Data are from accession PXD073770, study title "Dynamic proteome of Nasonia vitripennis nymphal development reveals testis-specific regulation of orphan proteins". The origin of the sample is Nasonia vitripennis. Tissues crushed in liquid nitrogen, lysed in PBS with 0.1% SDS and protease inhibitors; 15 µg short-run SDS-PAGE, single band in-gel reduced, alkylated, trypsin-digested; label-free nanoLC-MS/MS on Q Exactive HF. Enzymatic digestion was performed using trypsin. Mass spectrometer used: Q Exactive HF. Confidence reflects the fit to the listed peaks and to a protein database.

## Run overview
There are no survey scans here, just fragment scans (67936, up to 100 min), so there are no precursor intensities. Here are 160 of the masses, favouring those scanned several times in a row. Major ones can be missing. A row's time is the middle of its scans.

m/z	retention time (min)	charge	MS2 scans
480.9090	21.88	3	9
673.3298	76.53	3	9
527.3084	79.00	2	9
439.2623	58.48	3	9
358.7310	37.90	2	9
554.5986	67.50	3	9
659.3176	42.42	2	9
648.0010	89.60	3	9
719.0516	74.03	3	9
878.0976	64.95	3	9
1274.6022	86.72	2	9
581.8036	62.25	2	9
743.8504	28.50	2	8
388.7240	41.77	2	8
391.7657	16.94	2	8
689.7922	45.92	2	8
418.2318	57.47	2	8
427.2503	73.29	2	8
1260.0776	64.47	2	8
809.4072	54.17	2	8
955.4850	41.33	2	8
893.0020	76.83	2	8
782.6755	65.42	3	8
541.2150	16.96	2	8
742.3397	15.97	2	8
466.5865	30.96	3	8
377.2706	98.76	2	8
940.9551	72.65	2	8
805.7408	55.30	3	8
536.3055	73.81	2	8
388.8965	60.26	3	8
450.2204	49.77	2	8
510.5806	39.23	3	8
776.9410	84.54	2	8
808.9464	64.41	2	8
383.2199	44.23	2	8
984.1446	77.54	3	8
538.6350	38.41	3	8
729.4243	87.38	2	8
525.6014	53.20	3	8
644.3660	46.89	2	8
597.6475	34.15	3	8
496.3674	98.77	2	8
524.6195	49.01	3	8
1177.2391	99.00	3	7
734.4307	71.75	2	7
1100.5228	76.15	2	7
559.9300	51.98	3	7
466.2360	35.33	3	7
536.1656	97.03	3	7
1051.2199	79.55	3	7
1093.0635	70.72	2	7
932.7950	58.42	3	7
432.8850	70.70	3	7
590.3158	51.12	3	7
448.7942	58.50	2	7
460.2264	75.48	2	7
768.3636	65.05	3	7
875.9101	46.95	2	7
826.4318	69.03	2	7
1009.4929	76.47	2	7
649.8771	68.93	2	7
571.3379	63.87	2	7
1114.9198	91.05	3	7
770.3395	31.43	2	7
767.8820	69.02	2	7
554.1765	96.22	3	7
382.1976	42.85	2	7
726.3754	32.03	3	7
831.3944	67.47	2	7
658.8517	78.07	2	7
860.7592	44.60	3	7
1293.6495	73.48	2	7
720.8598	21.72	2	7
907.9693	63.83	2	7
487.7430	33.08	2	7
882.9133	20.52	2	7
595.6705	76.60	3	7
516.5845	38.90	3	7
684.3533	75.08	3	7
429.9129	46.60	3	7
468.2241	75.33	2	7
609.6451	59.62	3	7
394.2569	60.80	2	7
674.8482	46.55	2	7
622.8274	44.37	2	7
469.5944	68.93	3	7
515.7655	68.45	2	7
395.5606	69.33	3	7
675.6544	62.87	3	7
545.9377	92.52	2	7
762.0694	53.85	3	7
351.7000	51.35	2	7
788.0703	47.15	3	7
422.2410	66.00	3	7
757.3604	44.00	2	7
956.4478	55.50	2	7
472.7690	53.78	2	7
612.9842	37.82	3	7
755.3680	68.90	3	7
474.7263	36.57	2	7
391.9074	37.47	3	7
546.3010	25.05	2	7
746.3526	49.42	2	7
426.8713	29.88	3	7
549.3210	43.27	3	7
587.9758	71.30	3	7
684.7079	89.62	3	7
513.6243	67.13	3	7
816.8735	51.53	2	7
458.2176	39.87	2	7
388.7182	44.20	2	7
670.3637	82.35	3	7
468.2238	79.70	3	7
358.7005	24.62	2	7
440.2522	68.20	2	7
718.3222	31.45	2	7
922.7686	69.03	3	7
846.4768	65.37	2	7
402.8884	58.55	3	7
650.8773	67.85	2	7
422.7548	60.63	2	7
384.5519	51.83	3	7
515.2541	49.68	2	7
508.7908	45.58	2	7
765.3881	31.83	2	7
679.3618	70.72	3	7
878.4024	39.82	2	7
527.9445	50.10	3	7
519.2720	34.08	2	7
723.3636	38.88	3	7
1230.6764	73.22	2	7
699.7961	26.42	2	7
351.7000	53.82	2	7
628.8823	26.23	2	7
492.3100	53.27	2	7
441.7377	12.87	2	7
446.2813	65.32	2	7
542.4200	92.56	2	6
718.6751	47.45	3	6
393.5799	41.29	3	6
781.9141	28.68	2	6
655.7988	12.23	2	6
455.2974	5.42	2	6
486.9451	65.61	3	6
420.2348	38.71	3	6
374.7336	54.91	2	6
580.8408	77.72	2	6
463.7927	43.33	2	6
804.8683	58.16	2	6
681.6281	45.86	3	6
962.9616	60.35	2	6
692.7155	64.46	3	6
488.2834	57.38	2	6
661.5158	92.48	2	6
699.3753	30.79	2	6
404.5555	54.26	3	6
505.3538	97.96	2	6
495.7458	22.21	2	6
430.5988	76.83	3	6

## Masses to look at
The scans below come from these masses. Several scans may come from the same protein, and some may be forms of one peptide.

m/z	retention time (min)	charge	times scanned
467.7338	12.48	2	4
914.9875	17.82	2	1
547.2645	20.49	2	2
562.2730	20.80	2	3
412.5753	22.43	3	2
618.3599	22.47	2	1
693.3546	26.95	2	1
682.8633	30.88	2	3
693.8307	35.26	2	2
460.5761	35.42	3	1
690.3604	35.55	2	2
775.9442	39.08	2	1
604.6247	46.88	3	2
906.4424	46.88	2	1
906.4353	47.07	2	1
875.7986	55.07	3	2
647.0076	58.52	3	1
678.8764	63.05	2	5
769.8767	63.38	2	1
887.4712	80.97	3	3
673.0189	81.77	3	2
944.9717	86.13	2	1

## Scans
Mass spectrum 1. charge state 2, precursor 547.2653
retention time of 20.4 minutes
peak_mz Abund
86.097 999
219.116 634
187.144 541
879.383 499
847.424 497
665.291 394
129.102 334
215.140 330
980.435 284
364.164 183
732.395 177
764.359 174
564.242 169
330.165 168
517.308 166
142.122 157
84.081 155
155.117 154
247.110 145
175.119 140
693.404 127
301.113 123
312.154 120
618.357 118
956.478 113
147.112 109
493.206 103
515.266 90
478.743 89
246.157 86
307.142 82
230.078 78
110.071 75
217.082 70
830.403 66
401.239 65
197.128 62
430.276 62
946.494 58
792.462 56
Top hit: ITDVTAEGC[Carbamidomethyl]K (almost certain, 99%)
Protein: non-specific serine/threonine protein kinase (A0A7M7T6N7)
Peak labels:
m/z 86.097: imm L/I
m/z 187.144: a2
m/z 879.383: y8
m/z 665.291: y6
m/z 129.102: y1-H2O
m/z 215.140: b2
m/z 980.435: y9
m/z 364.164: y3
m/z 764.359: y7
m/z 564.242: y5
m/z 330.165: b3
m/z 84.081: imm K-NH3
m/z 312.154: b3-H2O
m/z 147.112: y1
m/z 493.206: y4
m/z 307.142: y2
m/z 217.082: int. TD
m/z 197.128: b2-H2O
Apparently also in the isolation window: M[Oxidation]VDNTSAIAR, charge 2, m/z 547.27; its peaks: y1 175.119, y2 246.157, b2 247.110, y4 430.276, y5 517.308, y6 618.357, y7 732.395, y8 847.424, y9 946.494

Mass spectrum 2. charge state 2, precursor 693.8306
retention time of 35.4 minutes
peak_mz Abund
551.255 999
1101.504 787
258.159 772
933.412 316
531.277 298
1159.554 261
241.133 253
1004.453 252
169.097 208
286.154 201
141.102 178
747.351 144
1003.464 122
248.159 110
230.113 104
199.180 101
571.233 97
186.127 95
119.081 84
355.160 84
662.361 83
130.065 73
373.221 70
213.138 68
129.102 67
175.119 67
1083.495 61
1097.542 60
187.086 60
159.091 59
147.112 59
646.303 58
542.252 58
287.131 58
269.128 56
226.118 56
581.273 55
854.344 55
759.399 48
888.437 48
Top hit: WVPAGETDGPETK (almost certain, 99%)
Protein: non-specific serine/threonine protein kinase (A0A7M7T6N7)
Peak labels:
m/z 551.255: y11++
m/z 1101.504: y11
m/z 258.159: a2
m/z 933.412: y9
m/z 531.277: y5
m/z 1004.453: y10
m/z 169.097: int. PA
m/z 286.154: b2
m/z 141.102: int. PA-CO
m/z 747.351: y7
m/z 248.159: y2
m/z 571.233: int. PAGETD
m/z 355.160: int. PAGE
m/z 129.102: y1-H2O
m/z 1083.495: y11-H2O
m/z 159.091: imm W
m/z 147.112: y1
m/z 646.303: y6
m/z 542.252: y11-H2O++
m/z 226.118: int. PAG

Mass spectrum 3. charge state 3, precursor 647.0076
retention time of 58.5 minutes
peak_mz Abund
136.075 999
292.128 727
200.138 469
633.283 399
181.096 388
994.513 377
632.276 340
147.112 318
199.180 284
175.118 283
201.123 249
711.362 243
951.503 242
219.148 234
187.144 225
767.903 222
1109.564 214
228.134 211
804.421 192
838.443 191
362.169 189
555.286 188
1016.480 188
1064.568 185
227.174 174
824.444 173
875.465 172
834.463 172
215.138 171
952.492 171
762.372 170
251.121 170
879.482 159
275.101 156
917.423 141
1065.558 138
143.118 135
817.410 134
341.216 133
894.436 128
Top hit: YQIIAENIN[Deamidated]GKDVAYVK (highly likely, 90%)
Protein: non-specific serine/threonine protein kinase (A0A7M7T6N7)
Peak labels:
m/z 136.075: imm Y
m/z 292.128: b2
m/z 994.513: y9
m/z 147.112: y1
m/z 711.362: y13++
m/z 767.903: y14++
m/z 824.444: y15++
m/z 879.482: y8
m/z 275.101: b2-NH3

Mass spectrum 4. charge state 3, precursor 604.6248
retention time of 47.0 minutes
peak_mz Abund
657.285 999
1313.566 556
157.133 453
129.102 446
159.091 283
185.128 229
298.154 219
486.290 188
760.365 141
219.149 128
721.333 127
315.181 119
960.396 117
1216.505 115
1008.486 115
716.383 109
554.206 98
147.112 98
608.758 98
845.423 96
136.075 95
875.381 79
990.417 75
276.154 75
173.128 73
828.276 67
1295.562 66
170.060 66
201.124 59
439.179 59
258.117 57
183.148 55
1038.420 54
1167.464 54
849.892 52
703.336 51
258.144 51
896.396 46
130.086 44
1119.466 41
Top hit: LAWKPPEDDGGC[Carbamidomethyl]PIEK (almost certain, 99%)
Protein: non-specific serine/threonine protein kinase (A0A7M7T6N7)
Peak labels:
m/z 657.285: y12++
m/z 1313.566: y12
m/z 157.133: a2
m/z 129.102: y1-H2O
m/z 159.091: imm W
m/z 185.128: b2
m/z 486.290: y4
m/z 760.365: y7
m/z 721.333: y13++
m/z 315.181: int. WK
m/z 1216.505: y11
m/z 554.206: int. PPEDD
m/z 147.112: y1
m/z 608.758: y11++
m/z 990.417: y9
m/z 276.154: y2
m/z 1295.562: y12-H2O
m/z 439.179: int. PPED
m/z 849.892: y15++
m/z 703.336: y6
m/z 258.144: y2-H2O
m/z 130.086: y1-NH3
m/z 1119.466: y10

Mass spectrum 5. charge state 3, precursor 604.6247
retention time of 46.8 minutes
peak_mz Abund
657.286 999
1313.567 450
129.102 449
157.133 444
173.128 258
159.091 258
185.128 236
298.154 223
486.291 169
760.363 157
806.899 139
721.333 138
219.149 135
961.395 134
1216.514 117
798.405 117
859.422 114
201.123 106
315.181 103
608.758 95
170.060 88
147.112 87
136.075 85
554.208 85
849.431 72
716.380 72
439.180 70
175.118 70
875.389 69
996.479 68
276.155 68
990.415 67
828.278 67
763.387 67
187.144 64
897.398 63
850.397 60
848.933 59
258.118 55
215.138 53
Same precursor as scan 4 and at about the same time. The peaks in common include that scan's y4, y7, y9, y11, y11++, y12, y12++ and y13++.
Top hit: LAWKPPEDDGGC[Carbamidomethyl]PIEK (almost certain, 99%)
Protein: non-specific serine/threonine protein kinase (A0A7M7T6N7)
Peak labels:
m/z 657.286: y12++
m/z 1313.567: y12
m/z 129.102: y1-H2O
m/z 157.133: a2
m/z 159.091: imm W
m/z 185.128: b2
m/z 486.291: y4
m/z 760.363: y7
m/z 721.333: y13++
m/z 1216.514: y11
m/z 315.181: int. WK
m/z 608.758: y11++
m/z 147.112: y1
m/z 554.208: int. PPEDD
m/z 439.180: int. PPED
m/z 875.389: y8
m/z 276.155: y2
m/z 990.415: y9

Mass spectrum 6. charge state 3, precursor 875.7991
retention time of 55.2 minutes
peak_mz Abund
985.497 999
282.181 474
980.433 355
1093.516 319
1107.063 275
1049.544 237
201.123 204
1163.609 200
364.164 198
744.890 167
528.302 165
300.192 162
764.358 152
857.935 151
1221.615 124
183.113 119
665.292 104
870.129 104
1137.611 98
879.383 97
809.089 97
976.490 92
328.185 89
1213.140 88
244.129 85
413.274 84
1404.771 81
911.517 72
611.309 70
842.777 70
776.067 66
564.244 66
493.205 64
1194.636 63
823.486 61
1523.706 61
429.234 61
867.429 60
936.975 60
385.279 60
Against scan 1, this peptide measures about 1531.86 Da heavier. Recurring here: that scan's y3, y4, y5, y6, y7, y8 and y9.
Top hit: VTVLDKPGTPEGPIKITDVTAEGC[Carbamidomethyl]K (almost certain, 99%)
Protein: non-specific serine/threonine protein kinase (A0A7M7T6N7)
Peak labels:
m/z 985.497: y19++
m/z 282.181: b3-H2O
m/z 980.433: y9
m/z 1093.516: y10
m/z 1107.063: y21++
m/z 1049.544: y20++
m/z 201.123: b2
m/z 1163.609: y22++
m/z 364.164: y3
m/z 744.890: y14++
m/z 528.302: b5
m/z 300.192: b3
m/z 764.358: y7
m/z 857.935: y16++
m/z 1221.615: y11
m/z 183.113: b2-H2O
m/z 665.292: y6
m/z 870.129: prec-NH3+++
m/z 1137.611: b11
m/z 879.383: y8
m/z 809.089: y23+++
m/z 976.490: y19-H2O++
m/z 328.185: int. VLD
m/z 1213.140: y23++
m/z 244.129: int. DK
m/z 413.274: b4
m/z 1404.771: b14
m/z 911.517: b9
m/z 611.309: y11++
m/z 842.777: y24+++
m/z 776.067: y22+++
m/z 564.244: y5
m/z 493.205: y4
m/z 1194.636: b12
m/z 823.486: b16++
m/z 429.234: int. TVLD
m/z 936.975: y18++
m/z 385.279: a4

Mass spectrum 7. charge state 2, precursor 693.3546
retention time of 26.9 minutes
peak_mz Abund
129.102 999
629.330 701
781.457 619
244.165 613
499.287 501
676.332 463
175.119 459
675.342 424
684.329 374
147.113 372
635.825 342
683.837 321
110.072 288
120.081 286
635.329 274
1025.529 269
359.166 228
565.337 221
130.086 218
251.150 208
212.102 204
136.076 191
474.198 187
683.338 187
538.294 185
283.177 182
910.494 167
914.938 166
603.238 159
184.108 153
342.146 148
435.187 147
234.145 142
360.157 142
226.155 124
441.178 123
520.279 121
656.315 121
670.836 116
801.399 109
Top hit: NPFDEPGKPGTPK isolated at M+2 (almost certain, 99%)
Protein: non-specific serine/threonine protein kinase (A0A7M7T6N7)
Peak labels:
m/z 129.102: y1-H2O
m/z 781.457: y8
m/z 244.165: y2
m/z 499.287: y5
m/z 147.113: y1
m/z 635.825: y12++ isotope
m/z 683.837: prec-NH3++
m/z 120.081: imm F
m/z 635.329: y12++
m/z 1025.529: y10
m/z 359.166: b3
m/z 130.086: y1-NH3
m/z 212.102: b2
m/z 474.198: b4
m/z 683.338: prec-H2O++
m/z 283.177: int. PGK
m/z 910.494: y9
m/z 603.238: b5
m/z 184.108: a2
m/z 342.146: b3-NH3
m/z 360.157: int. PFD
m/z 226.155: y2-H2O

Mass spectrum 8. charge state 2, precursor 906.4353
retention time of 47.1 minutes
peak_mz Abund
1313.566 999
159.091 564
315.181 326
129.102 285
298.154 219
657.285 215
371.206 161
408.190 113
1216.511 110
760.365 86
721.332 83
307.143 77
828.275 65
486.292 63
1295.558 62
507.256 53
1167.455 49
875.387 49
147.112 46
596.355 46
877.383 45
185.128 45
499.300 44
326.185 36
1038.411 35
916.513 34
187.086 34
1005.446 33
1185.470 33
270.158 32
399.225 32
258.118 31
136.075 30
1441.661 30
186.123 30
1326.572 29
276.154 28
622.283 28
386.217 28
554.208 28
Same neutral mass as scan 4, in a different charge state and at about the same time. Shared peaks include that scan's y1, y2, y4, y7, y11, y12, y12++ and y13++.
Top hit: LAWKPPEDDGGC[Carbamidomethyl]PIEK (almost certain, 99%)
Protein: non-specific serine/threonine protein kinase (A0A7M7T6N7)
Peak labels:
m/z 1313.566: y12
m/z 159.091: imm W
m/z 315.181: int. WK
m/z 129.102: y1-H2O
m/z 657.285: y12++
m/z 371.206: b3
m/z 1216.511: y11
m/z 760.365: y7
m/z 721.332: y13++
m/z 486.292: y4
m/z 1295.558: y12-H2O
m/z 875.387: y8
m/z 147.112: y1
m/z 596.355: b5
m/z 185.128: b2
m/z 499.300: b4
m/z 1441.661: y13
m/z 1326.572: b12
m/z 276.154: y2
m/z 386.217: int. AWK
m/z 554.208: int. PPEDD

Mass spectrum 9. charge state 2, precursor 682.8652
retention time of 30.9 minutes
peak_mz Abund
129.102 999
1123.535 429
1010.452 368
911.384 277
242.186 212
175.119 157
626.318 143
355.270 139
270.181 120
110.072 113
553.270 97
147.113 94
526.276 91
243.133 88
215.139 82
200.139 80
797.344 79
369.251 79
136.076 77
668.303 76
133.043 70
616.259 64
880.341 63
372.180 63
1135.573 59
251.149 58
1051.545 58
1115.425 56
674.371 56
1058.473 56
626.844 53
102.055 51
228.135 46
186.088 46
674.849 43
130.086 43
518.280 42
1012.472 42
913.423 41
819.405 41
Top hit: IKIVNEDYNTR (almost certain, 99%)
Protein: non-specific serine/threonine protein kinase (A0A7M7T6N7)
Peak labels:
m/z 1123.535: y9
m/z 1010.452: y8
m/z 911.384: y7
m/z 242.186: b2
m/z 175.119: y1
m/z 626.318: y10++
m/z 355.270: b3
m/z 553.270: y4
m/z 797.344: y6
m/z 136.076: imm Y
m/z 668.303: y5
m/z 102.055: imm E

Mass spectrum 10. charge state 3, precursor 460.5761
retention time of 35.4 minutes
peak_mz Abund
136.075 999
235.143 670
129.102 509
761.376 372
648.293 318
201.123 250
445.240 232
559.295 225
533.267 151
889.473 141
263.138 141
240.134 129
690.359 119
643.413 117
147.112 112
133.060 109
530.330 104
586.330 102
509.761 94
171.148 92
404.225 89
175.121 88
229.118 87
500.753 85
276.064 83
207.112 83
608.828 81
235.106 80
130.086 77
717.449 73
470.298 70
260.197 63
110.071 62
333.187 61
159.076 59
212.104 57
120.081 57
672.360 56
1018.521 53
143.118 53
Top hit: YVVEKLDEATGR (almost certain, 99%)
Protein: non-specific serine/threonine protein kinase (A0A7M7T6N7)
Peak labels:
m/z 136.075: imm Y
m/z 235.143: a2
m/z 761.376: y7
m/z 648.293: y6
m/z 201.123: int. VE-CO
m/z 445.240: y8++
m/z 559.295: y10++
m/z 533.267: y5
m/z 889.473: y8
m/z 263.138: b2
m/z 690.359: prec++
m/z 509.761: y9++
m/z 404.225: y4
m/z 175.121: y1
m/z 229.118: int. VE
m/z 500.753: y9-H2O++
m/z 608.828: y11++
m/z 470.298: int. VEKL
m/z 333.187: y3
m/z 159.076: int. TG
m/z 1018.521: y9

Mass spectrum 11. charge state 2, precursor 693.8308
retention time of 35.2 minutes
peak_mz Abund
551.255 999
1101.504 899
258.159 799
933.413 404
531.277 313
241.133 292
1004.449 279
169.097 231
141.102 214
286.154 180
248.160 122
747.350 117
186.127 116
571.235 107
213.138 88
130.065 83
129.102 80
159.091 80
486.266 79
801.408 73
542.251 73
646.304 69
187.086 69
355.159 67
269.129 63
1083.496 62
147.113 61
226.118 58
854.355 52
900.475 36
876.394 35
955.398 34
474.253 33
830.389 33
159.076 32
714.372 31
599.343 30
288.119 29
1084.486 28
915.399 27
Same precursor as scan 2 and at about the same time. The peaks in common include scan 2's y2, y5, y6, y7, y9, y10, y11 and y11++.
Top hit: WVPAGETDGPETK (almost certain, 99%)
Protein: non-specific serine/threonine protein kinase (A0A7M7T6N7)
Peak labels:
m/z 551.255: y11++
m/z 1101.504: y11
m/z 258.159: a2
m/z 933.413: y9
m/z 531.277: y5
m/z 1004.449: y10
m/z 169.097: int. PA
m/z 141.102: int. PA-CO
m/z 286.154: b2
m/z 248.160: y2
m/z 747.350: y7
m/z 571.235: int. PAGETD
m/z 129.102: y1-H2O
m/z 159.091: imm W
m/z 542.251: y11-H2O++
m/z 646.304: y6
m/z 355.159: int. PAGE
m/z 1083.496: y11-H2O
m/z 147.113: y1
m/z 226.118: int. PAG
m/z 876.394: y8
m/z 474.253: y4
m/z 1084.486: y11-NH3
m/z 915.399: y9-H2O
Apparently also in the isolation window: SAEEAVSDIPNGAK, charge 2, m/z 694.34; its peaks: b2 159.076, b3 288.119, y5 486.266, y7 714.372, y8 801.408, y9 900.475

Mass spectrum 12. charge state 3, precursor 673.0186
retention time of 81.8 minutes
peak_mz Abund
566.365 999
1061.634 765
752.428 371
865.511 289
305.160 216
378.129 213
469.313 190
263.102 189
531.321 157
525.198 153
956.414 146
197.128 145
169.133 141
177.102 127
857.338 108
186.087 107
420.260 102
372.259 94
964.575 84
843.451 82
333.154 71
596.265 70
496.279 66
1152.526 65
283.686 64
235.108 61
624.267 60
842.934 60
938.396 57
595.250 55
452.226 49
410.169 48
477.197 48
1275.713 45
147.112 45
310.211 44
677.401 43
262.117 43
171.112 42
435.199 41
Top hit: AGGFFDFDVPVIGEPPPKK (almost certain, 99%)
Protein: non-specific serine/threonine protein kinase (A0A7M7T6N7)
Peak labels:
m/z 566.365: y5
m/z 1061.634: y10
m/z 752.428: y7
m/z 865.511: y8
m/z 305.160: a4
m/z 378.129: int. DFD
m/z 469.313: y4
m/z 263.102: int. FD
m/z 531.321: y10++
m/z 525.198: int. FDFD
m/z 956.414: b9
m/z 197.128: int. VP
m/z 169.133: int. VP-CO
m/z 857.338: b8
m/z 186.087: b3
m/z 420.260: int. PPPK
m/z 372.259: y3
m/z 964.575: y9
m/z 333.154: b4
m/z 1152.526: b11
m/z 283.686: y5++
m/z 235.108: int. FD-CO
m/z 938.396: b9-H2O
m/z 595.250: b6
m/z 410.169: int. FFD
m/z 477.197: int. DFDV
m/z 1275.713: y12
m/z 147.112: y1
m/z 310.211: int. PVI
m/z 677.401: y6-H2O
m/z 262.117: int. GGF
m/z 171.112: int. IG

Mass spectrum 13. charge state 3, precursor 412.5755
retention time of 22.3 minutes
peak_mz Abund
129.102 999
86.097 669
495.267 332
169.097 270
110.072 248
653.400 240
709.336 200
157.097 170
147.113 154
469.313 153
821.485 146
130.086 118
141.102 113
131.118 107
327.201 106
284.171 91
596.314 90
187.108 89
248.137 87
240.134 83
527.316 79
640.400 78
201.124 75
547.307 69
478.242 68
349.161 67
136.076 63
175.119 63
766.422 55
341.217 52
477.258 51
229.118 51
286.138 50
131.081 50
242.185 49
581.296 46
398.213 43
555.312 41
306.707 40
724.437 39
Top hit: LKVEGLTPNHK (almost certain, 99%)
Protein: non-specific serine/threonine protein kinase (A0A7M7T6N7)
Peak labels:
m/z 129.102: y1-H2O
m/z 86.097: imm L/I
m/z 495.267: y4
m/z 110.072: imm H
m/z 147.113: y1
m/z 130.086: y1-NH3
m/z 284.171: y2
m/z 596.314: y5
m/z 248.137: y4++
m/z 527.316: b5
m/z 640.400: b6
m/z 201.124: int. VE-CO
m/z 478.242: y4-NH3
m/z 349.161: int. PNH
m/z 766.422: y7
m/z 477.258: y4-H2O
m/z 229.118: int. VE
m/z 286.138: int. VEG
m/z 242.185: b2
m/z 398.213: y3

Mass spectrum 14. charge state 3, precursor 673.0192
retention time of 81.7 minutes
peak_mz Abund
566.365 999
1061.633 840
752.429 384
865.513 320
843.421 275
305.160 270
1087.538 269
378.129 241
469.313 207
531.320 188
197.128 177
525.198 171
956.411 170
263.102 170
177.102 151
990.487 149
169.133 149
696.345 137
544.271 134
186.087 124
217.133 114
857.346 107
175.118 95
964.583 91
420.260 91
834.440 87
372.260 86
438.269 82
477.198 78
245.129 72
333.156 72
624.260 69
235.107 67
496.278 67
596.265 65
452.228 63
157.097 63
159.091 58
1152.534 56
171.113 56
Same precursor as scan 12 and at about the same time. Shared peaks include scan 12's y3, y4, y5, y7, y8, y9, y10 and y10++.
Top hit: AGGFFDFDVPVIGEPPPKK (almost certain, 99%)
Protein: non-specific serine/threonine protein kinase (A0A7M7T6N7)
Peak labels:
m/z 566.365: y5
m/z 1061.633: y10
m/z 752.429: y7
m/z 865.513: y8
m/z 305.160: a4
m/z 378.129: int. DFD
m/z 469.313: y4
m/z 531.320: y10++
m/z 197.128: int. VP
m/z 525.198: int. FDFD
m/z 956.411: b9
m/z 263.102: int. FD
m/z 169.133: int. VP-CO
m/z 186.087: b3
m/z 857.346: b8
m/z 964.583: y9
m/z 420.260: int. PPPK
m/z 834.440: y15-NH3++
m/z 372.260: y3
m/z 477.198: int. DFDV
m/z 333.156: b4
m/z 235.107: int. FD-CO
m/z 496.278: int. PVIGE
m/z 1152.534: b11
m/z 171.113: int. IG

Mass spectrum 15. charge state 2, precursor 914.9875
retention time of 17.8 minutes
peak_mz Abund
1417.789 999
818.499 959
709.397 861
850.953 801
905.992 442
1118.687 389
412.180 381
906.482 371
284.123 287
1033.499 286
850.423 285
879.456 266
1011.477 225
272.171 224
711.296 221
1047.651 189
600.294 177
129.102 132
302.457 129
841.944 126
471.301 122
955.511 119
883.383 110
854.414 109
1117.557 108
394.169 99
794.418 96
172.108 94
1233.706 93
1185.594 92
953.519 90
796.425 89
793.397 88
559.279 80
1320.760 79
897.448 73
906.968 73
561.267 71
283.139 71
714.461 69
Top hit: AGPGEPSDATKPHIARPK (almost certain, 99%)
Protein: non-specific serine/threonine protein kinase (A0A7M7T6N7)
Peak labels:
m/z 1417.789: y13
m/z 818.499: y7
m/z 709.397: y13++
m/z 850.953: y16++
m/z 905.992: prec-H2O++
m/z 1118.687: y10
m/z 412.180: b5
m/z 906.482: prec-NH3++
m/z 284.123: int. PGE
m/z 879.456: y17++
m/z 1011.477: b11
m/z 711.296: b8
m/z 1047.651: y9
m/z 600.294: int. PSDATK
m/z 129.102: y1-H2O
m/z 841.944: b17++
m/z 471.301: y4
m/z 883.383: b10
m/z 394.169: b5-H2O
m/z 1233.706: y11
m/z 793.397: b16++
m/z 1320.760: y12
m/z 283.139: b4

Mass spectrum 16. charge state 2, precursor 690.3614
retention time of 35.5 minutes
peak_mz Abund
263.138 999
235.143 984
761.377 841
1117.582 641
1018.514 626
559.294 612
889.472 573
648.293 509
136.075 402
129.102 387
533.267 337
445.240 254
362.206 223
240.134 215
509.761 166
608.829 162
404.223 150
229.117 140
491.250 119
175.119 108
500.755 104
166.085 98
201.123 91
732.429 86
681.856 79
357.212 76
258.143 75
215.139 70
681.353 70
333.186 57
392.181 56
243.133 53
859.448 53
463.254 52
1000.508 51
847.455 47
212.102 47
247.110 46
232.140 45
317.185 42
The same neutral mass as scan 10, in a different charge state and at about the same time. Recurring here: that scan's y6, y7, y8, y8++, y9, y9++, y10++ and y11++.
Top hit: YVVEKLDEATGR (almost certain, 99%)
Protein: non-specific serine/threonine protein kinase (A0A7M7T6N7)
Peak labels:
m/z 263.138: b2
m/z 235.143: a2
m/z 761.377: y7
m/z 1117.582: y10
m/z 1018.514: y9
m/z 559.294: y10++
m/z 889.472: y8
m/z 648.293: y6
m/z 136.075: imm Y
m/z 533.267: y5
m/z 445.240: y8++
m/z 362.206: b3
m/z 240.134: int. EK-H2O
m/z 509.761: y9++
m/z 608.829: y11++
m/z 404.223: y4
m/z 229.117: int. VE
m/z 491.250: b4
m/z 175.119: y1
m/z 500.755: y9-H2O++
m/z 201.123: int. VE-CO
m/z 732.429: b6
m/z 681.856: prec-H2O++ isotope
m/z 357.212: int. VEK
m/z 258.143: int. EK
m/z 681.353: prec-H2O++
m/z 333.186: y3
m/z 463.254: a4
m/z 1000.508: y9-H2O
m/z 847.455: b7
m/z 232.140: y2

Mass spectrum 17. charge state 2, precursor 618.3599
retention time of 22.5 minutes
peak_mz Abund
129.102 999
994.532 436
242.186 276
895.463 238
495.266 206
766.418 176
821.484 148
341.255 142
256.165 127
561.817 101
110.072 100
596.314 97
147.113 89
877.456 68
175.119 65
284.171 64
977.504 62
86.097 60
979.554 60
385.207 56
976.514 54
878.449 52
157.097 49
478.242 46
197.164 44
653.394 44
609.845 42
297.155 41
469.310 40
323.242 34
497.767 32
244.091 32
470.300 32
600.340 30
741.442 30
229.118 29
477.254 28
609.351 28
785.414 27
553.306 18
Same neutral mass as scan 13, at another charge and at about the same time. The peaks in common include scan 13's b2, y1, y2, y4, y5 and y7.
Top hit: LKVEGLTPNHK (almost certain, 99%)
Protein: non-specific serine/threonine protein kinase (A0A7M7T6N7)
Peak labels:
m/z 129.102: y1-H2O
m/z 994.532: y9
m/z 242.186: b2
m/z 895.463: y8
m/z 495.266: y4
m/z 766.418: y7
m/z 341.255: b3
m/z 561.817: y10++
m/z 110.072: imm H
m/z 596.314: y5
m/z 147.113: y1
m/z 877.456: y8-H2O
m/z 284.171: y2
m/z 977.504: y9-NH3
m/z 86.097: imm L/I
m/z 976.514: y9-H2O
m/z 478.242: y4-NH3
m/z 609.845: prec-NH3++
m/z 323.242: b3-H2O
m/z 497.767: y9++
m/z 470.300: b4
m/z 741.442: b7
m/z 229.118: int. VE
m/z 477.254: y4-H2O
m/z 609.351: prec-H2O++
m/z 553.306: y10-NH3++
Apparently also in the isolation window: GVVSAPAPSPPKK, charge 2, m/z 617.86; its peaks: b2 157.097, b3 256.165, y4 469.310, y6 653.394, y8 821.484, y10 979.554

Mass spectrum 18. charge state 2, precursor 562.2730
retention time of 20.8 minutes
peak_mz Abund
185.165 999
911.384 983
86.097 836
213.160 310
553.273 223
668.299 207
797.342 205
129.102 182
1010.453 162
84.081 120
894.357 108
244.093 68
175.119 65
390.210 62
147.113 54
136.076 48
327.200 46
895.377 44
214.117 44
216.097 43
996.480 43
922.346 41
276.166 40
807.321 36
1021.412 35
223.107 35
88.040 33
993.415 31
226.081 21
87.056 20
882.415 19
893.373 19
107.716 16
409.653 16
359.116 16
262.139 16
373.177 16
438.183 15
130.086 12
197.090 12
Against scan 9, the neutral mass is about 241.18 Da lighter. Shared peaks include scan 9's y1, y4, y5, y6, y7 and y8.
Top hit: IVNEDYNTR (almost certain, 99%)
Protein: non-specific serine/threonine protein kinase (A0A7M7T6N7)
Peak labels:
m/z 185.165: a2
m/z 911.384: y7
m/z 86.097: imm L/I
m/z 213.160: b2
m/z 553.273: y4
m/z 668.299: y5
m/z 797.342: y6
m/z 1010.453: y8
m/z 894.357: y7-NH3
m/z 244.093: int. NE
m/z 175.119: y1
m/z 390.210: y3
m/z 136.076: imm Y
m/z 327.200: b3
m/z 214.117: int. VN
m/z 216.097: int. NT
m/z 276.166: y2
m/z 88.040: imm D
m/z 226.081: int. NE-H2O
m/z 87.056: imm N
m/z 893.373: y7-H2O
m/z 359.116: int. NED

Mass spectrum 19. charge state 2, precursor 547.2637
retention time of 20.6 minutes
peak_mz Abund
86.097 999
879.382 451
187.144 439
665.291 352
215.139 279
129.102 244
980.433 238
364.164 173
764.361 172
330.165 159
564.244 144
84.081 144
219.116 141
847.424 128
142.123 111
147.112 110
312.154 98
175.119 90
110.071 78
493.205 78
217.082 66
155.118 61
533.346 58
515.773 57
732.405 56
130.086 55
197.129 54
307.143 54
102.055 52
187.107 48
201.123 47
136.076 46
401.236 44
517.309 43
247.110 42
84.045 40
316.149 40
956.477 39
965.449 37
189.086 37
The same precursor as scan 1 and at about the same time. The peaks in common include that scan's y2, y3, y4, y5, y6, y7, y8 and y9.
Top hit: ITDVTAEGC[Carbamidomethyl]K (almost certain, 99%)
Protein: non-specific serine/threonine protein kinase (A0A7M7T6N7)
Peak labels:
m/z 86.097: imm L/I
m/z 879.382: y8
m/z 187.144: a2
m/z 665.291: y6
m/z 215.139: b2
m/z 129.102: y1-H2O
m/z 980.433: y9
m/z 364.164: y3
m/z 764.361: y7
m/z 330.165: b3
m/z 564.244: y5
m/z 84.081: imm K-NH3
m/z 147.112: y1
m/z 312.154: b3-H2O
m/z 493.205: y4
m/z 217.082: int. TD
m/z 130.086: y1-NH3
m/z 197.129: b2-H2O
m/z 307.143: y2
m/z 102.055: imm E
m/z 201.123: int. VT
m/z 84.045: imm E-H2O
m/z 316.149: int. TDV
m/z 189.086: int. TD-CO

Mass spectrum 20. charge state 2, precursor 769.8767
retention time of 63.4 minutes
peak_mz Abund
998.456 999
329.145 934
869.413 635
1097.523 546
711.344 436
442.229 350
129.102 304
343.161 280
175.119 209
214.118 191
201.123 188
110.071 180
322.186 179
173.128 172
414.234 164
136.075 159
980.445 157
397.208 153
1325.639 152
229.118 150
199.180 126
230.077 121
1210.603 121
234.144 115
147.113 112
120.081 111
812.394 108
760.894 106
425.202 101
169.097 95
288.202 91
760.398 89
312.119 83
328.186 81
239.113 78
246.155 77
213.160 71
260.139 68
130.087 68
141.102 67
Top hit: VNDLVEGTPYEFR (almost certain, 99%)
Protein: non-specific serine/threonine protein kinase (A0A7M7T6N7)
Peak labels:
m/z 998.456: y8
m/z 329.145: b3
m/z 869.413: y7
m/z 1097.523: y9
m/z 711.344: y5
m/z 442.229: b4
m/z 343.161: int. NDL
m/z 175.119: y1
m/z 214.118: b2
m/z 201.123: int. DL-CO
m/z 322.186: y2
m/z 414.234: a4
m/z 136.075: imm Y
m/z 980.445: y8-H2O
m/z 1325.639: y11
m/z 229.118: int. DL
m/z 230.077: int. ND
m/z 1210.603: y10
m/z 120.081: imm F
m/z 812.394: y6
m/z 425.202: b4-NH3
m/z 312.119: b3-NH3
m/z 328.186: int. DLV
m/z 213.160: int. LV

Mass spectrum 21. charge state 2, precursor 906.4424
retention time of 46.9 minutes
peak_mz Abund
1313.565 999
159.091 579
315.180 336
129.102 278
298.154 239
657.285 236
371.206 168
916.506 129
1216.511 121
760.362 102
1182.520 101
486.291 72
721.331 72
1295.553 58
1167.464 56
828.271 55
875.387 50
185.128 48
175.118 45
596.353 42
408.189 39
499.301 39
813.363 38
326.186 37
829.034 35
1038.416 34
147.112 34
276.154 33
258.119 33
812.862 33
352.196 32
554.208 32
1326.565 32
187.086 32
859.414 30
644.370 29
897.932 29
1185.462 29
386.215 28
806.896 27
Same precursor as scan 8 and at about the same time. Recurring here: scan 8's y2, y4, y7, y8, y11, y12, y12++ and y13++.
Top hit: LAWKPPEDDGGC[Carbamidomethyl]PIEK (highly likely, 90%)
Protein: non-specific serine/threonine protein kinase (A0A7M7T6N7)
Peak labels:
m/z 1313.565: y12
m/z 159.091: imm W
m/z 315.180: int. WK
m/z 129.102: y1-H2O
m/z 657.285: y12++
m/z 371.206: b3
m/z 1216.511: y11
m/z 760.362: y7
m/z 486.291: y4
m/z 721.331: y13++
m/z 1295.553: y12-H2O
m/z 875.387: y8
m/z 185.128: b2
m/z 596.353: b5
m/z 499.301: b4
m/z 147.112: y1
m/z 276.154: y2
m/z 554.208: int. PPEDD
m/z 1326.565: b12
m/z 386.215: int. AWK

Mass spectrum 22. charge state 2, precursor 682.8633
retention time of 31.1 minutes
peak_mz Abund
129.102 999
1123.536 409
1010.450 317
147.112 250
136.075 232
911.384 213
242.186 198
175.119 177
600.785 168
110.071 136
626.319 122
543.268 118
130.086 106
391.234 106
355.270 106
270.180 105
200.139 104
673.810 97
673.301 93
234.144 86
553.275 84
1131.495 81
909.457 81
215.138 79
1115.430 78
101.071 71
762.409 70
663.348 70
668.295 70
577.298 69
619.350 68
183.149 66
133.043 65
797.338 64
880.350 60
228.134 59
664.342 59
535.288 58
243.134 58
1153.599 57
The same precursor as scan 9 and at about the same time. Recurring here: that scan's y1, y4, y5, y6, y7, y8, y9 and y10++.
Top hit: IKIVNEDYNTR (almost certain, 99%)
Protein: non-specific serine/threonine protein kinase (A0A7M7T6N7)
Peak labels:
m/z 1123.536: y9
m/z 1010.450: y8
m/z 136.075: imm Y
m/z 911.384: y7
m/z 242.186: b2
m/z 175.119: y1
m/z 626.319: y10++
m/z 355.270: b3
m/z 553.275: y4
m/z 668.295: y5
m/z 797.338: y6

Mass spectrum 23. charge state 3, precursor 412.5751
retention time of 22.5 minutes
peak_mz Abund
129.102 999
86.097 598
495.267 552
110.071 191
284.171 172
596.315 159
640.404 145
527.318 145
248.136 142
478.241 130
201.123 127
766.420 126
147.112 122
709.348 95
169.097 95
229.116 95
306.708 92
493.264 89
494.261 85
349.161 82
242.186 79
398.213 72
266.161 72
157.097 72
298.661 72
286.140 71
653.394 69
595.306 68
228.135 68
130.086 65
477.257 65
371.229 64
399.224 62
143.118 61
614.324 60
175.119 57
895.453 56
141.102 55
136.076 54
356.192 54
Same precursor as scan 13 and at about the same time. Shared peaks include that scan's b6, y1, y2, y3, y4, y4++, y5 and y7.
Top hit: LKVEGLTPNHK (almost certain, 99%)
Protein: non-specific serine/threonine protein kinase (A0A7M7T6N7)
Peak labels:
m/z 129.102: y1-H2O
m/z 86.097: imm L/I
m/z 495.267: y4
m/z 110.071: imm H
m/z 284.171: y2
m/z 596.315: y5
m/z 640.404: b6
m/z 527.318: b5
m/z 248.136: y4++
m/z 478.241: y4-NH3
m/z 201.123: int. VE-CO
m/z 766.420: y7
m/z 147.112: y1
m/z 229.116: int. VE
m/z 349.161: int. PNH
m/z 242.186: b2
m/z 398.213: y3
m/z 266.161: y2-H2O
m/z 298.661: y5++
m/z 286.140: int. VEG
m/z 130.086: y1-NH3
m/z 477.257: y4-H2O
m/z 371.229: b7++
m/z 399.224: int. VEGL

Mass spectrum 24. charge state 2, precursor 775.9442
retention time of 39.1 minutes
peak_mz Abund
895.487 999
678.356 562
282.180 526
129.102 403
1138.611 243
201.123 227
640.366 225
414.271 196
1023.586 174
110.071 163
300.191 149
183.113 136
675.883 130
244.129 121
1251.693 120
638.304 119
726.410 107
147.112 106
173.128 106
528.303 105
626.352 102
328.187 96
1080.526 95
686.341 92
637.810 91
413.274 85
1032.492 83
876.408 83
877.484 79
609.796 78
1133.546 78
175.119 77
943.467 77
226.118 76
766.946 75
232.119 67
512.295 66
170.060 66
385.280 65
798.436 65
Against scan 6, this peptide measures about 1074.50 Da lighter. The peaks in common include scan 6's b2, b3, b4 and b5. Shifted by that mass, divided by the ion's charge: that scan's y11 to 147.112 (y1 here), y20++ to 512.295 (y10++ here), y22++ to 626.352 (y12++ here), y23++ to 675.883 (y13++ here).
Top hit: VTVLDKPGTPEGPIK (almost certain, 99%)
Protein: non-specific serine/threonine protein kinase (A0A7M7T6N7)
Peak labels:
m/z 895.487: y9
m/z 282.180: b3-H2O
m/z 129.102: y1-H2O
m/z 1138.611: y11
m/z 201.123: b2
m/z 640.366: y6
m/z 414.271: y4
m/z 1023.586: y10
m/z 300.191: b3
m/z 183.113: b2-H2O
m/z 675.883: y13++
m/z 244.129: int. DK
m/z 1251.693: y12
m/z 726.410: y14++
m/z 147.112: y1
m/z 173.128: a2
m/z 528.303: b5
m/z 626.352: y12++
m/z 328.187: int. VLD
m/z 413.274: b4
m/z 877.484: y9-H2O
m/z 512.295: y10++
m/z 385.280: a4
m/z 798.436: y8

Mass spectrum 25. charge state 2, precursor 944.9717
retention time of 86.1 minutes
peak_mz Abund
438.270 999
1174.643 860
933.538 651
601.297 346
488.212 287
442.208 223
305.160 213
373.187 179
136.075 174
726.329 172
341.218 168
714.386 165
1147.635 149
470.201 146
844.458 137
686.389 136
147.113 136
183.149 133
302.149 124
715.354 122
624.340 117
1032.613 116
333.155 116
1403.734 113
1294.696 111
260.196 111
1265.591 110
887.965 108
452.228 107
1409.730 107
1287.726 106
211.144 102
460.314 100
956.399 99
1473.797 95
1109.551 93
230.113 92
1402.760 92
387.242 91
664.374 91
Relative to scan 12, this peptide measures about 128.11 Da lighter. The peaks in common include that scan's b4 and y1. Shifted by that mass: scan 12's y5 to 438.270 (y4 here), y10 to 933.538 (y9 here).
Top hit: AGGFFDFDVPVIGEPPPK (highly likely, 90%)
Protein: non-specific serine/threonine protein kinase (A0A7M7T6N7)
Peak labels:
m/z 438.270: y4
m/z 933.538: y9
m/z 305.160: a4
m/z 341.218: y3
m/z 1147.635: y11
m/z 147.113: y1
m/z 624.340: y6
m/z 1032.613: y10
m/z 333.155: b4
m/z 1294.696: y12
m/z 1409.730: y13
Apparently also in the isolation window: HGGLSLVQTTDFFYPLVDDPYMMGK, charge 3, m/z 944.45; its peaks: b7 664.374, y6 726.329, b11 1109.551, y11 1265.591

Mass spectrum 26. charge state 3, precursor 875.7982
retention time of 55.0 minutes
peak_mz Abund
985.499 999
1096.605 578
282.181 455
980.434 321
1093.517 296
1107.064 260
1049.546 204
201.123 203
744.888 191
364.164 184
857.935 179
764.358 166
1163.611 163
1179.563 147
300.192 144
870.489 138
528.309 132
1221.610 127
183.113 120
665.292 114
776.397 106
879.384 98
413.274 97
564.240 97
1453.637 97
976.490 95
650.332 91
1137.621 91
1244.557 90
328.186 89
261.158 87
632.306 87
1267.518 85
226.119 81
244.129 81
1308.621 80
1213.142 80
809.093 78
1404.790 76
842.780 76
The same precursor as scan 6 and at about the same time. The peaks in common include that scan's y16++, y19++, y20++, y21++, y22++, y23++, y23+++ and y24+++.
Top hit: VTVLDKPGTPEGPIKITDVTAEGC[Carbamidomethyl]K (almost certain, 99%)
Protein: non-specific serine/threonine protein kinase (A0A7M7T6N7)
Peak labels:
m/z 985.499: y19++
m/z 282.181: b3-H2O
m/z 980.434: y9
m/z 1093.517: y10
m/z 1107.064: y21++
m/z 1049.546: y20++
m/z 201.123: b2
m/z 744.888: y14++
m/z 364.164: y3
m/z 857.935: y16++
m/z 764.358: y7
m/z 1163.611: y22++
m/z 300.192: b3
m/z 528.309: b5
m/z 1221.610: y11
m/z 183.113: b2-H2O
m/z 665.292: y6
m/z 879.384: y8
m/z 413.274: b4
m/z 564.240: y5
m/z 976.490: y19-H2O++
m/z 1137.621: b11
m/z 328.186: int. VLD
m/z 244.129: int. DK
m/z 1213.142: y23++
m/z 809.093: y23+++
m/z 1404.790: b14
m/z 842.780: y24+++

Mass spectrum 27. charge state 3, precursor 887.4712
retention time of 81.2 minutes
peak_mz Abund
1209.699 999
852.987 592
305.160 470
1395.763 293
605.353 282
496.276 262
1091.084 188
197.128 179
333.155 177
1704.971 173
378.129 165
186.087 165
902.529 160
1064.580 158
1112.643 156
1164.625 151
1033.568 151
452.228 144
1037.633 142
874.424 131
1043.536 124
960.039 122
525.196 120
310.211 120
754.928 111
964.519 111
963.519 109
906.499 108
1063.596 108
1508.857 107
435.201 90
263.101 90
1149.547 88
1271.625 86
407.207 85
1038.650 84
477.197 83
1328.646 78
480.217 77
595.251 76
Relative to scan 14, this peptide measures about 643.36 Da heavier. The peaks in common include that scan's b3 and b4. Moved by the same mass, divided by the ion's charge: that scan's y5 to 1209.699 (y10 here), y7 to 1395.763 (y12 here), y8 to 1508.857 (y13 here), y10 to 1704.971 (y15 here), y10++ to 852.987 (y15++ here).
Top hit: AGGFFDFDVPVIGEPPPKKEWSLK (highly likely, 90%)
Protein: non-specific serine/threonine protein kinase (A0A7M7T6N7)
Peak labels:
m/z 1209.699: y10
m/z 852.987: y15++
m/z 305.160: a4
m/z 1395.763: y12
m/z 605.353: y10++
m/z 496.276: int. PVIGE
m/z 1091.084: y19++
m/z 197.128: int. VP
m/z 333.155: b4
m/z 1704.971: y15
m/z 378.129: int. DFD
m/z 186.087: b3
m/z 902.529: y16++
m/z 1112.643: y9
m/z 1164.625: y20++
m/z 1033.568: y18++
m/z 960.039: y17++
m/z 525.196: int. FDFD
m/z 310.211: int. PVI
m/z 754.928: y13++
m/z 1508.857: y13
m/z 263.101: int. FD
m/z 477.197: int. DFDV
m/z 595.251: b6

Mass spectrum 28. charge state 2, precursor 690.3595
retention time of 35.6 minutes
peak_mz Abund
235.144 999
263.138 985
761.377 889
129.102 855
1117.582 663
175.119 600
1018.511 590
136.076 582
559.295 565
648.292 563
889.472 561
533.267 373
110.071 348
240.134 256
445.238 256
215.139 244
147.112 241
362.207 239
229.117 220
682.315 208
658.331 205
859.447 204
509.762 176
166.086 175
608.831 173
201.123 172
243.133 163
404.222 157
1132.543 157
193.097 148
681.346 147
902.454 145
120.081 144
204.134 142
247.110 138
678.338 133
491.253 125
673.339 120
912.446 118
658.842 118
The same neutral mass as scan 10, in a different charge state and at about the same time. Shared peaks include scan 10's y6, y7, y8, y8++, y9, y9++, y10++ and y11++.
Top hit: YVVEKLDEATGR (almost certain, 99%)
Protein: non-specific serine/threonine protein kinase (A0A7M7T6N7)
Peak labels:
m/z 235.144: a2
m/z 263.138: b2
m/z 761.377: y7
m/z 1117.582: y10
m/z 175.119: y1
m/z 1018.511: y9
m/z 136.076: imm Y
m/z 559.295: y10++
m/z 648.292: y6
m/z 889.472: y8
m/z 533.267: y5
m/z 445.238: y8++
m/z 362.207: b3
m/z 229.117: int. VE
m/z 509.762: y9++
m/z 608.831: y11++
m/z 201.123: int. VE-CO
m/z 404.222: y4
m/z 491.253: b4

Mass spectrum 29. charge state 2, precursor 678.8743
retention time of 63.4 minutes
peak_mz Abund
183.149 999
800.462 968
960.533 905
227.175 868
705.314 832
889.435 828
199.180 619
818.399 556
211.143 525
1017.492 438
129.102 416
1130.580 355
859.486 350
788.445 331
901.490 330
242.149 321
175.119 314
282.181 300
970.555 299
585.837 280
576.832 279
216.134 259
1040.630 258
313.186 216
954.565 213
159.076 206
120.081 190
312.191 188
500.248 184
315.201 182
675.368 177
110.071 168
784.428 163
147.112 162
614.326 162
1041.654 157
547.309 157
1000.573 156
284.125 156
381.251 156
Top hit: GEPLTALQSIEAK (almost certain, 99%)
Protein: non-specific serine/threonine protein kinase (A0A7M7T6N7)
Peak labels:
m/z 960.533: y9
m/z 129.102: y1-H2O
m/z 859.486: y8
m/z 788.445: y7
m/z 585.837: y11++
m/z 576.832: y11-H2O++
m/z 313.186: int. ALQ
m/z 159.076: a2
m/z 312.191: int. PLT
m/z 675.368: y6
m/z 147.112: y1
m/z 547.309: y5
m/z 284.125: b3
Apparently also in the isolation window: LLLQALGENTER, charge 2, m/z 678.88; its peaks: y1 175.119, b2 227.175, y6 705.314, y7 818.399, y8 889.435, y9 1017.492, y10 1130.580

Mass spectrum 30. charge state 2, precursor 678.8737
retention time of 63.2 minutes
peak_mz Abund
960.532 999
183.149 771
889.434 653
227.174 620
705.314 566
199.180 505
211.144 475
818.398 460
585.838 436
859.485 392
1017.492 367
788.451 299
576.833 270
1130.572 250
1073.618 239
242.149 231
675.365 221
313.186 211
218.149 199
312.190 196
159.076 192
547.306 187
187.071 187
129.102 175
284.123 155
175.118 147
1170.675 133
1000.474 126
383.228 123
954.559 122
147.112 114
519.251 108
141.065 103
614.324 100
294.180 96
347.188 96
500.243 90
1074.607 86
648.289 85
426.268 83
The same precursor as scan 29 and at about the same time. Recurring here: that scan's b3, y1, y5, y6, y7, y8, y9 and y11++.
Top hit: GEPLTALQSIEAK (almost certain, 99%)
Protein: non-specific serine/threonine protein kinase (A0A7M7T6N7)
Peak labels:
m/z 960.532: y9
m/z 585.838: y11++
m/z 859.485: y8
m/z 788.451: y7
m/z 576.833: y11-H2O++
m/z 1073.618: y10
m/z 675.365: y6
m/z 313.186: int. ALQ
m/z 218.149: y2
m/z 312.190: int. PLT
m/z 159.076: a2
m/z 547.306: y5
m/z 187.071: b2
m/z 129.102: y1-H2O
m/z 284.123: b3
m/z 1170.675: y11
m/z 383.228: int. PLTA
m/z 147.112: y1
m/z 294.180: int. PLT-H2O
m/z 347.188: y3
Apparently also in the isolation window: LLLQALGENTER, charge 2, m/z 678.88; its peaks: y1 175.118, b2 227.174, y4 519.251, y5 648.289, y6 705.314, y7 818.398, y8 889.434, y9 1017.492, y10 1130.572

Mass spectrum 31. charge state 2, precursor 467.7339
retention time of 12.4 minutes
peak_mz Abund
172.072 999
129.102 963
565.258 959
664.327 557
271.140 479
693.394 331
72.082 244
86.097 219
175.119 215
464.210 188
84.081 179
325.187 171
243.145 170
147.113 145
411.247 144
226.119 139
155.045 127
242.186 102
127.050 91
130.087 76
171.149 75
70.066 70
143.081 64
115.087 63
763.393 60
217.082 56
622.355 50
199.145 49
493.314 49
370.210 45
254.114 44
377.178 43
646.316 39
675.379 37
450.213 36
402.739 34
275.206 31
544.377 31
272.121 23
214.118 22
Top hit: GNVVTSSDR (almost certain, 99%)
Protein: non-specific serine/threonine protein kinase (A0A7M7T6N7)
Peak labels:
m/z 172.072: b2
m/z 565.258: y5
m/z 664.327: y6
m/z 271.140: b3
m/z 72.082: imm V
m/z 175.119: y1
m/z 464.210: y4
m/z 243.145: a3
m/z 155.045: b2-NH3
m/z 171.149: int. VV-CO
m/z 763.393: y7
m/z 199.145: int. VV
m/z 370.210: b4
m/z 254.114: b3-NH3
m/z 377.178: y3
m/z 646.316: y6-H2O
m/z 214.118: int. NV

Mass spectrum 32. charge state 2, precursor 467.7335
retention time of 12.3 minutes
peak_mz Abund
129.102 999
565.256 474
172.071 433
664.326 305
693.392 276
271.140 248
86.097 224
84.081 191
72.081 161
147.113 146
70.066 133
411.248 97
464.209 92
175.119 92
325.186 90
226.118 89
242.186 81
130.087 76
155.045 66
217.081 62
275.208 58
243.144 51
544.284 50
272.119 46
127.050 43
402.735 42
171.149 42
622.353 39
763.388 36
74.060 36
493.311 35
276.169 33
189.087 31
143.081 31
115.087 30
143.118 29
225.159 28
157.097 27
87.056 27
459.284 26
Same precursor as scan 31 and at about the same time. The peaks in common include scan 31's b2, b3, y1, y4, y5, y6 and y7.
Top hit: GNVVTSSDR (almost certain, 99%)
Protein: non-specific serine/threonine protein kinase (A0A7M7T6N7)
Peak labels:
m/z 565.256: y5
m/z 172.071: b2
m/z 664.326: y6
m/z 271.140: b3
m/z 72.081: imm V
m/z 464.209: y4
m/z 175.119: y1
m/z 155.045: b2-NH3
m/z 243.144: a3
m/z 763.388: y7
m/z 74.060: imm T
m/z 87.056: imm N

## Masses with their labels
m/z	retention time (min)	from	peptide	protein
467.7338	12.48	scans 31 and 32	GNVVTSSDR	non-specific serine/threonine protein kinase (A0A7M7T6N7)
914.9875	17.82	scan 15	AGPGEPSDATKPHIARPK	non-specific serine/threonine protein kinase (A0A7M7T6N7)
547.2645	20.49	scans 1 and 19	ITDVTAEGC[Carbamidomethyl]K	non-specific serine/threonine protein kinase (A0A7M7T6N7)
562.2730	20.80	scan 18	IVNEDYNTR	non-specific serine/threonine protein kinase (A0A7M7T6N7)
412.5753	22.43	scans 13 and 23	LKVEGLTPNHK	non-specific serine/threonine protein kinase (A0A7M7T6N7)
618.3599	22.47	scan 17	LKVEGLTPNHK	non-specific serine/threonine protein kinase (A0A7M7T6N7)
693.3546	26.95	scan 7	NPFDEPGKPGTPK isolated at M+2	non-specific serine/threonine protein kinase (A0A7M7T6N7)
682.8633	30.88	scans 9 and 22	IKIVNEDYNTR	non-specific serine/threonine protein kinase (A0A7M7T6N7)
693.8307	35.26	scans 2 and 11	WVPAGETDGPETK	non-specific serine/threonine protein kinase (A0A7M7T6N7)
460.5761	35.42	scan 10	YVVEKLDEATGR	non-specific serine/threonine protein kinase (A0A7M7T6N7)
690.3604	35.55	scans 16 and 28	YVVEKLDEATGR	non-specific serine/threonine protein kinase (A0A7M7T6N7)
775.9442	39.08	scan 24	VTVLDKPGTPEGPIK	non-specific serine/threonine protein kinase (A0A7M7T6N7)
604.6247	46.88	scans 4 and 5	LAWKPPEDDGGC[Carbamidomethyl]PIEK	non-specific serine/threonine protein kinase (A0A7M7T6N7)
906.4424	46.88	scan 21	LAWKPPEDDGGC[Carbamidomethyl]PIEK	non-specific serine/threonine protein kinase (A0A7M7T6N7)
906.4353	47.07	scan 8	LAWKPPEDDGGC[Carbamidomethyl]PIEK	non-specific serine/threonine protein kinase (A0A7M7T6N7)
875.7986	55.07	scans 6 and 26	VTVLDKPGTPEGPIKITDVTAEGC[Carbamidomethyl]K	non-specific serine/threonine protein kinase (A0A7M7T6N7)
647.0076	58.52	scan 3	YQIIAENIN[Deamidated]GKDVAYVK	non-specific serine/threonine protein kinase (A0A7M7T6N7)
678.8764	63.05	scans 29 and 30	GEPLTALQSIEAK	non-specific serine/threonine protein kinase (A0A7M7T6N7)
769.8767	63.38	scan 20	VNDLVEGTPYEFR	non-specific serine/threonine protein kinase (A0A7M7T6N7)
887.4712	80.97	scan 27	AGGFFDFDVPVIGEPPPKKEWSLK	non-specific serine/threonine protein kinase (A0A7M7T6N7)
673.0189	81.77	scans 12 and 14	AGGFFDFDVPVIGEPPPKK	non-specific serine/threonine protein kinase (A0A7M7T6N7)
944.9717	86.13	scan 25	AGGFFDFDVPVIGEPPPK	non-specific serine/threonine protein kinase (A0A7M7T6N7)

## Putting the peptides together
- Scans 1, 2, 3, 4, 5, 6, 7, 8, 9, 10, 11, 12, 13, 14, 15, 16, 17, 18, 19, 20, 21, 22, 23, 24, 25, 26, 27, 28, 29, 30, 31 and 32: 18 peptides of non-specific serine/threonine protein kinase (A0A7M7T6N7). These scans cover residues 5505-5598, 5612-5637, 5691-5703, 5710-5727 and 5745-5788 of its 9453 residues.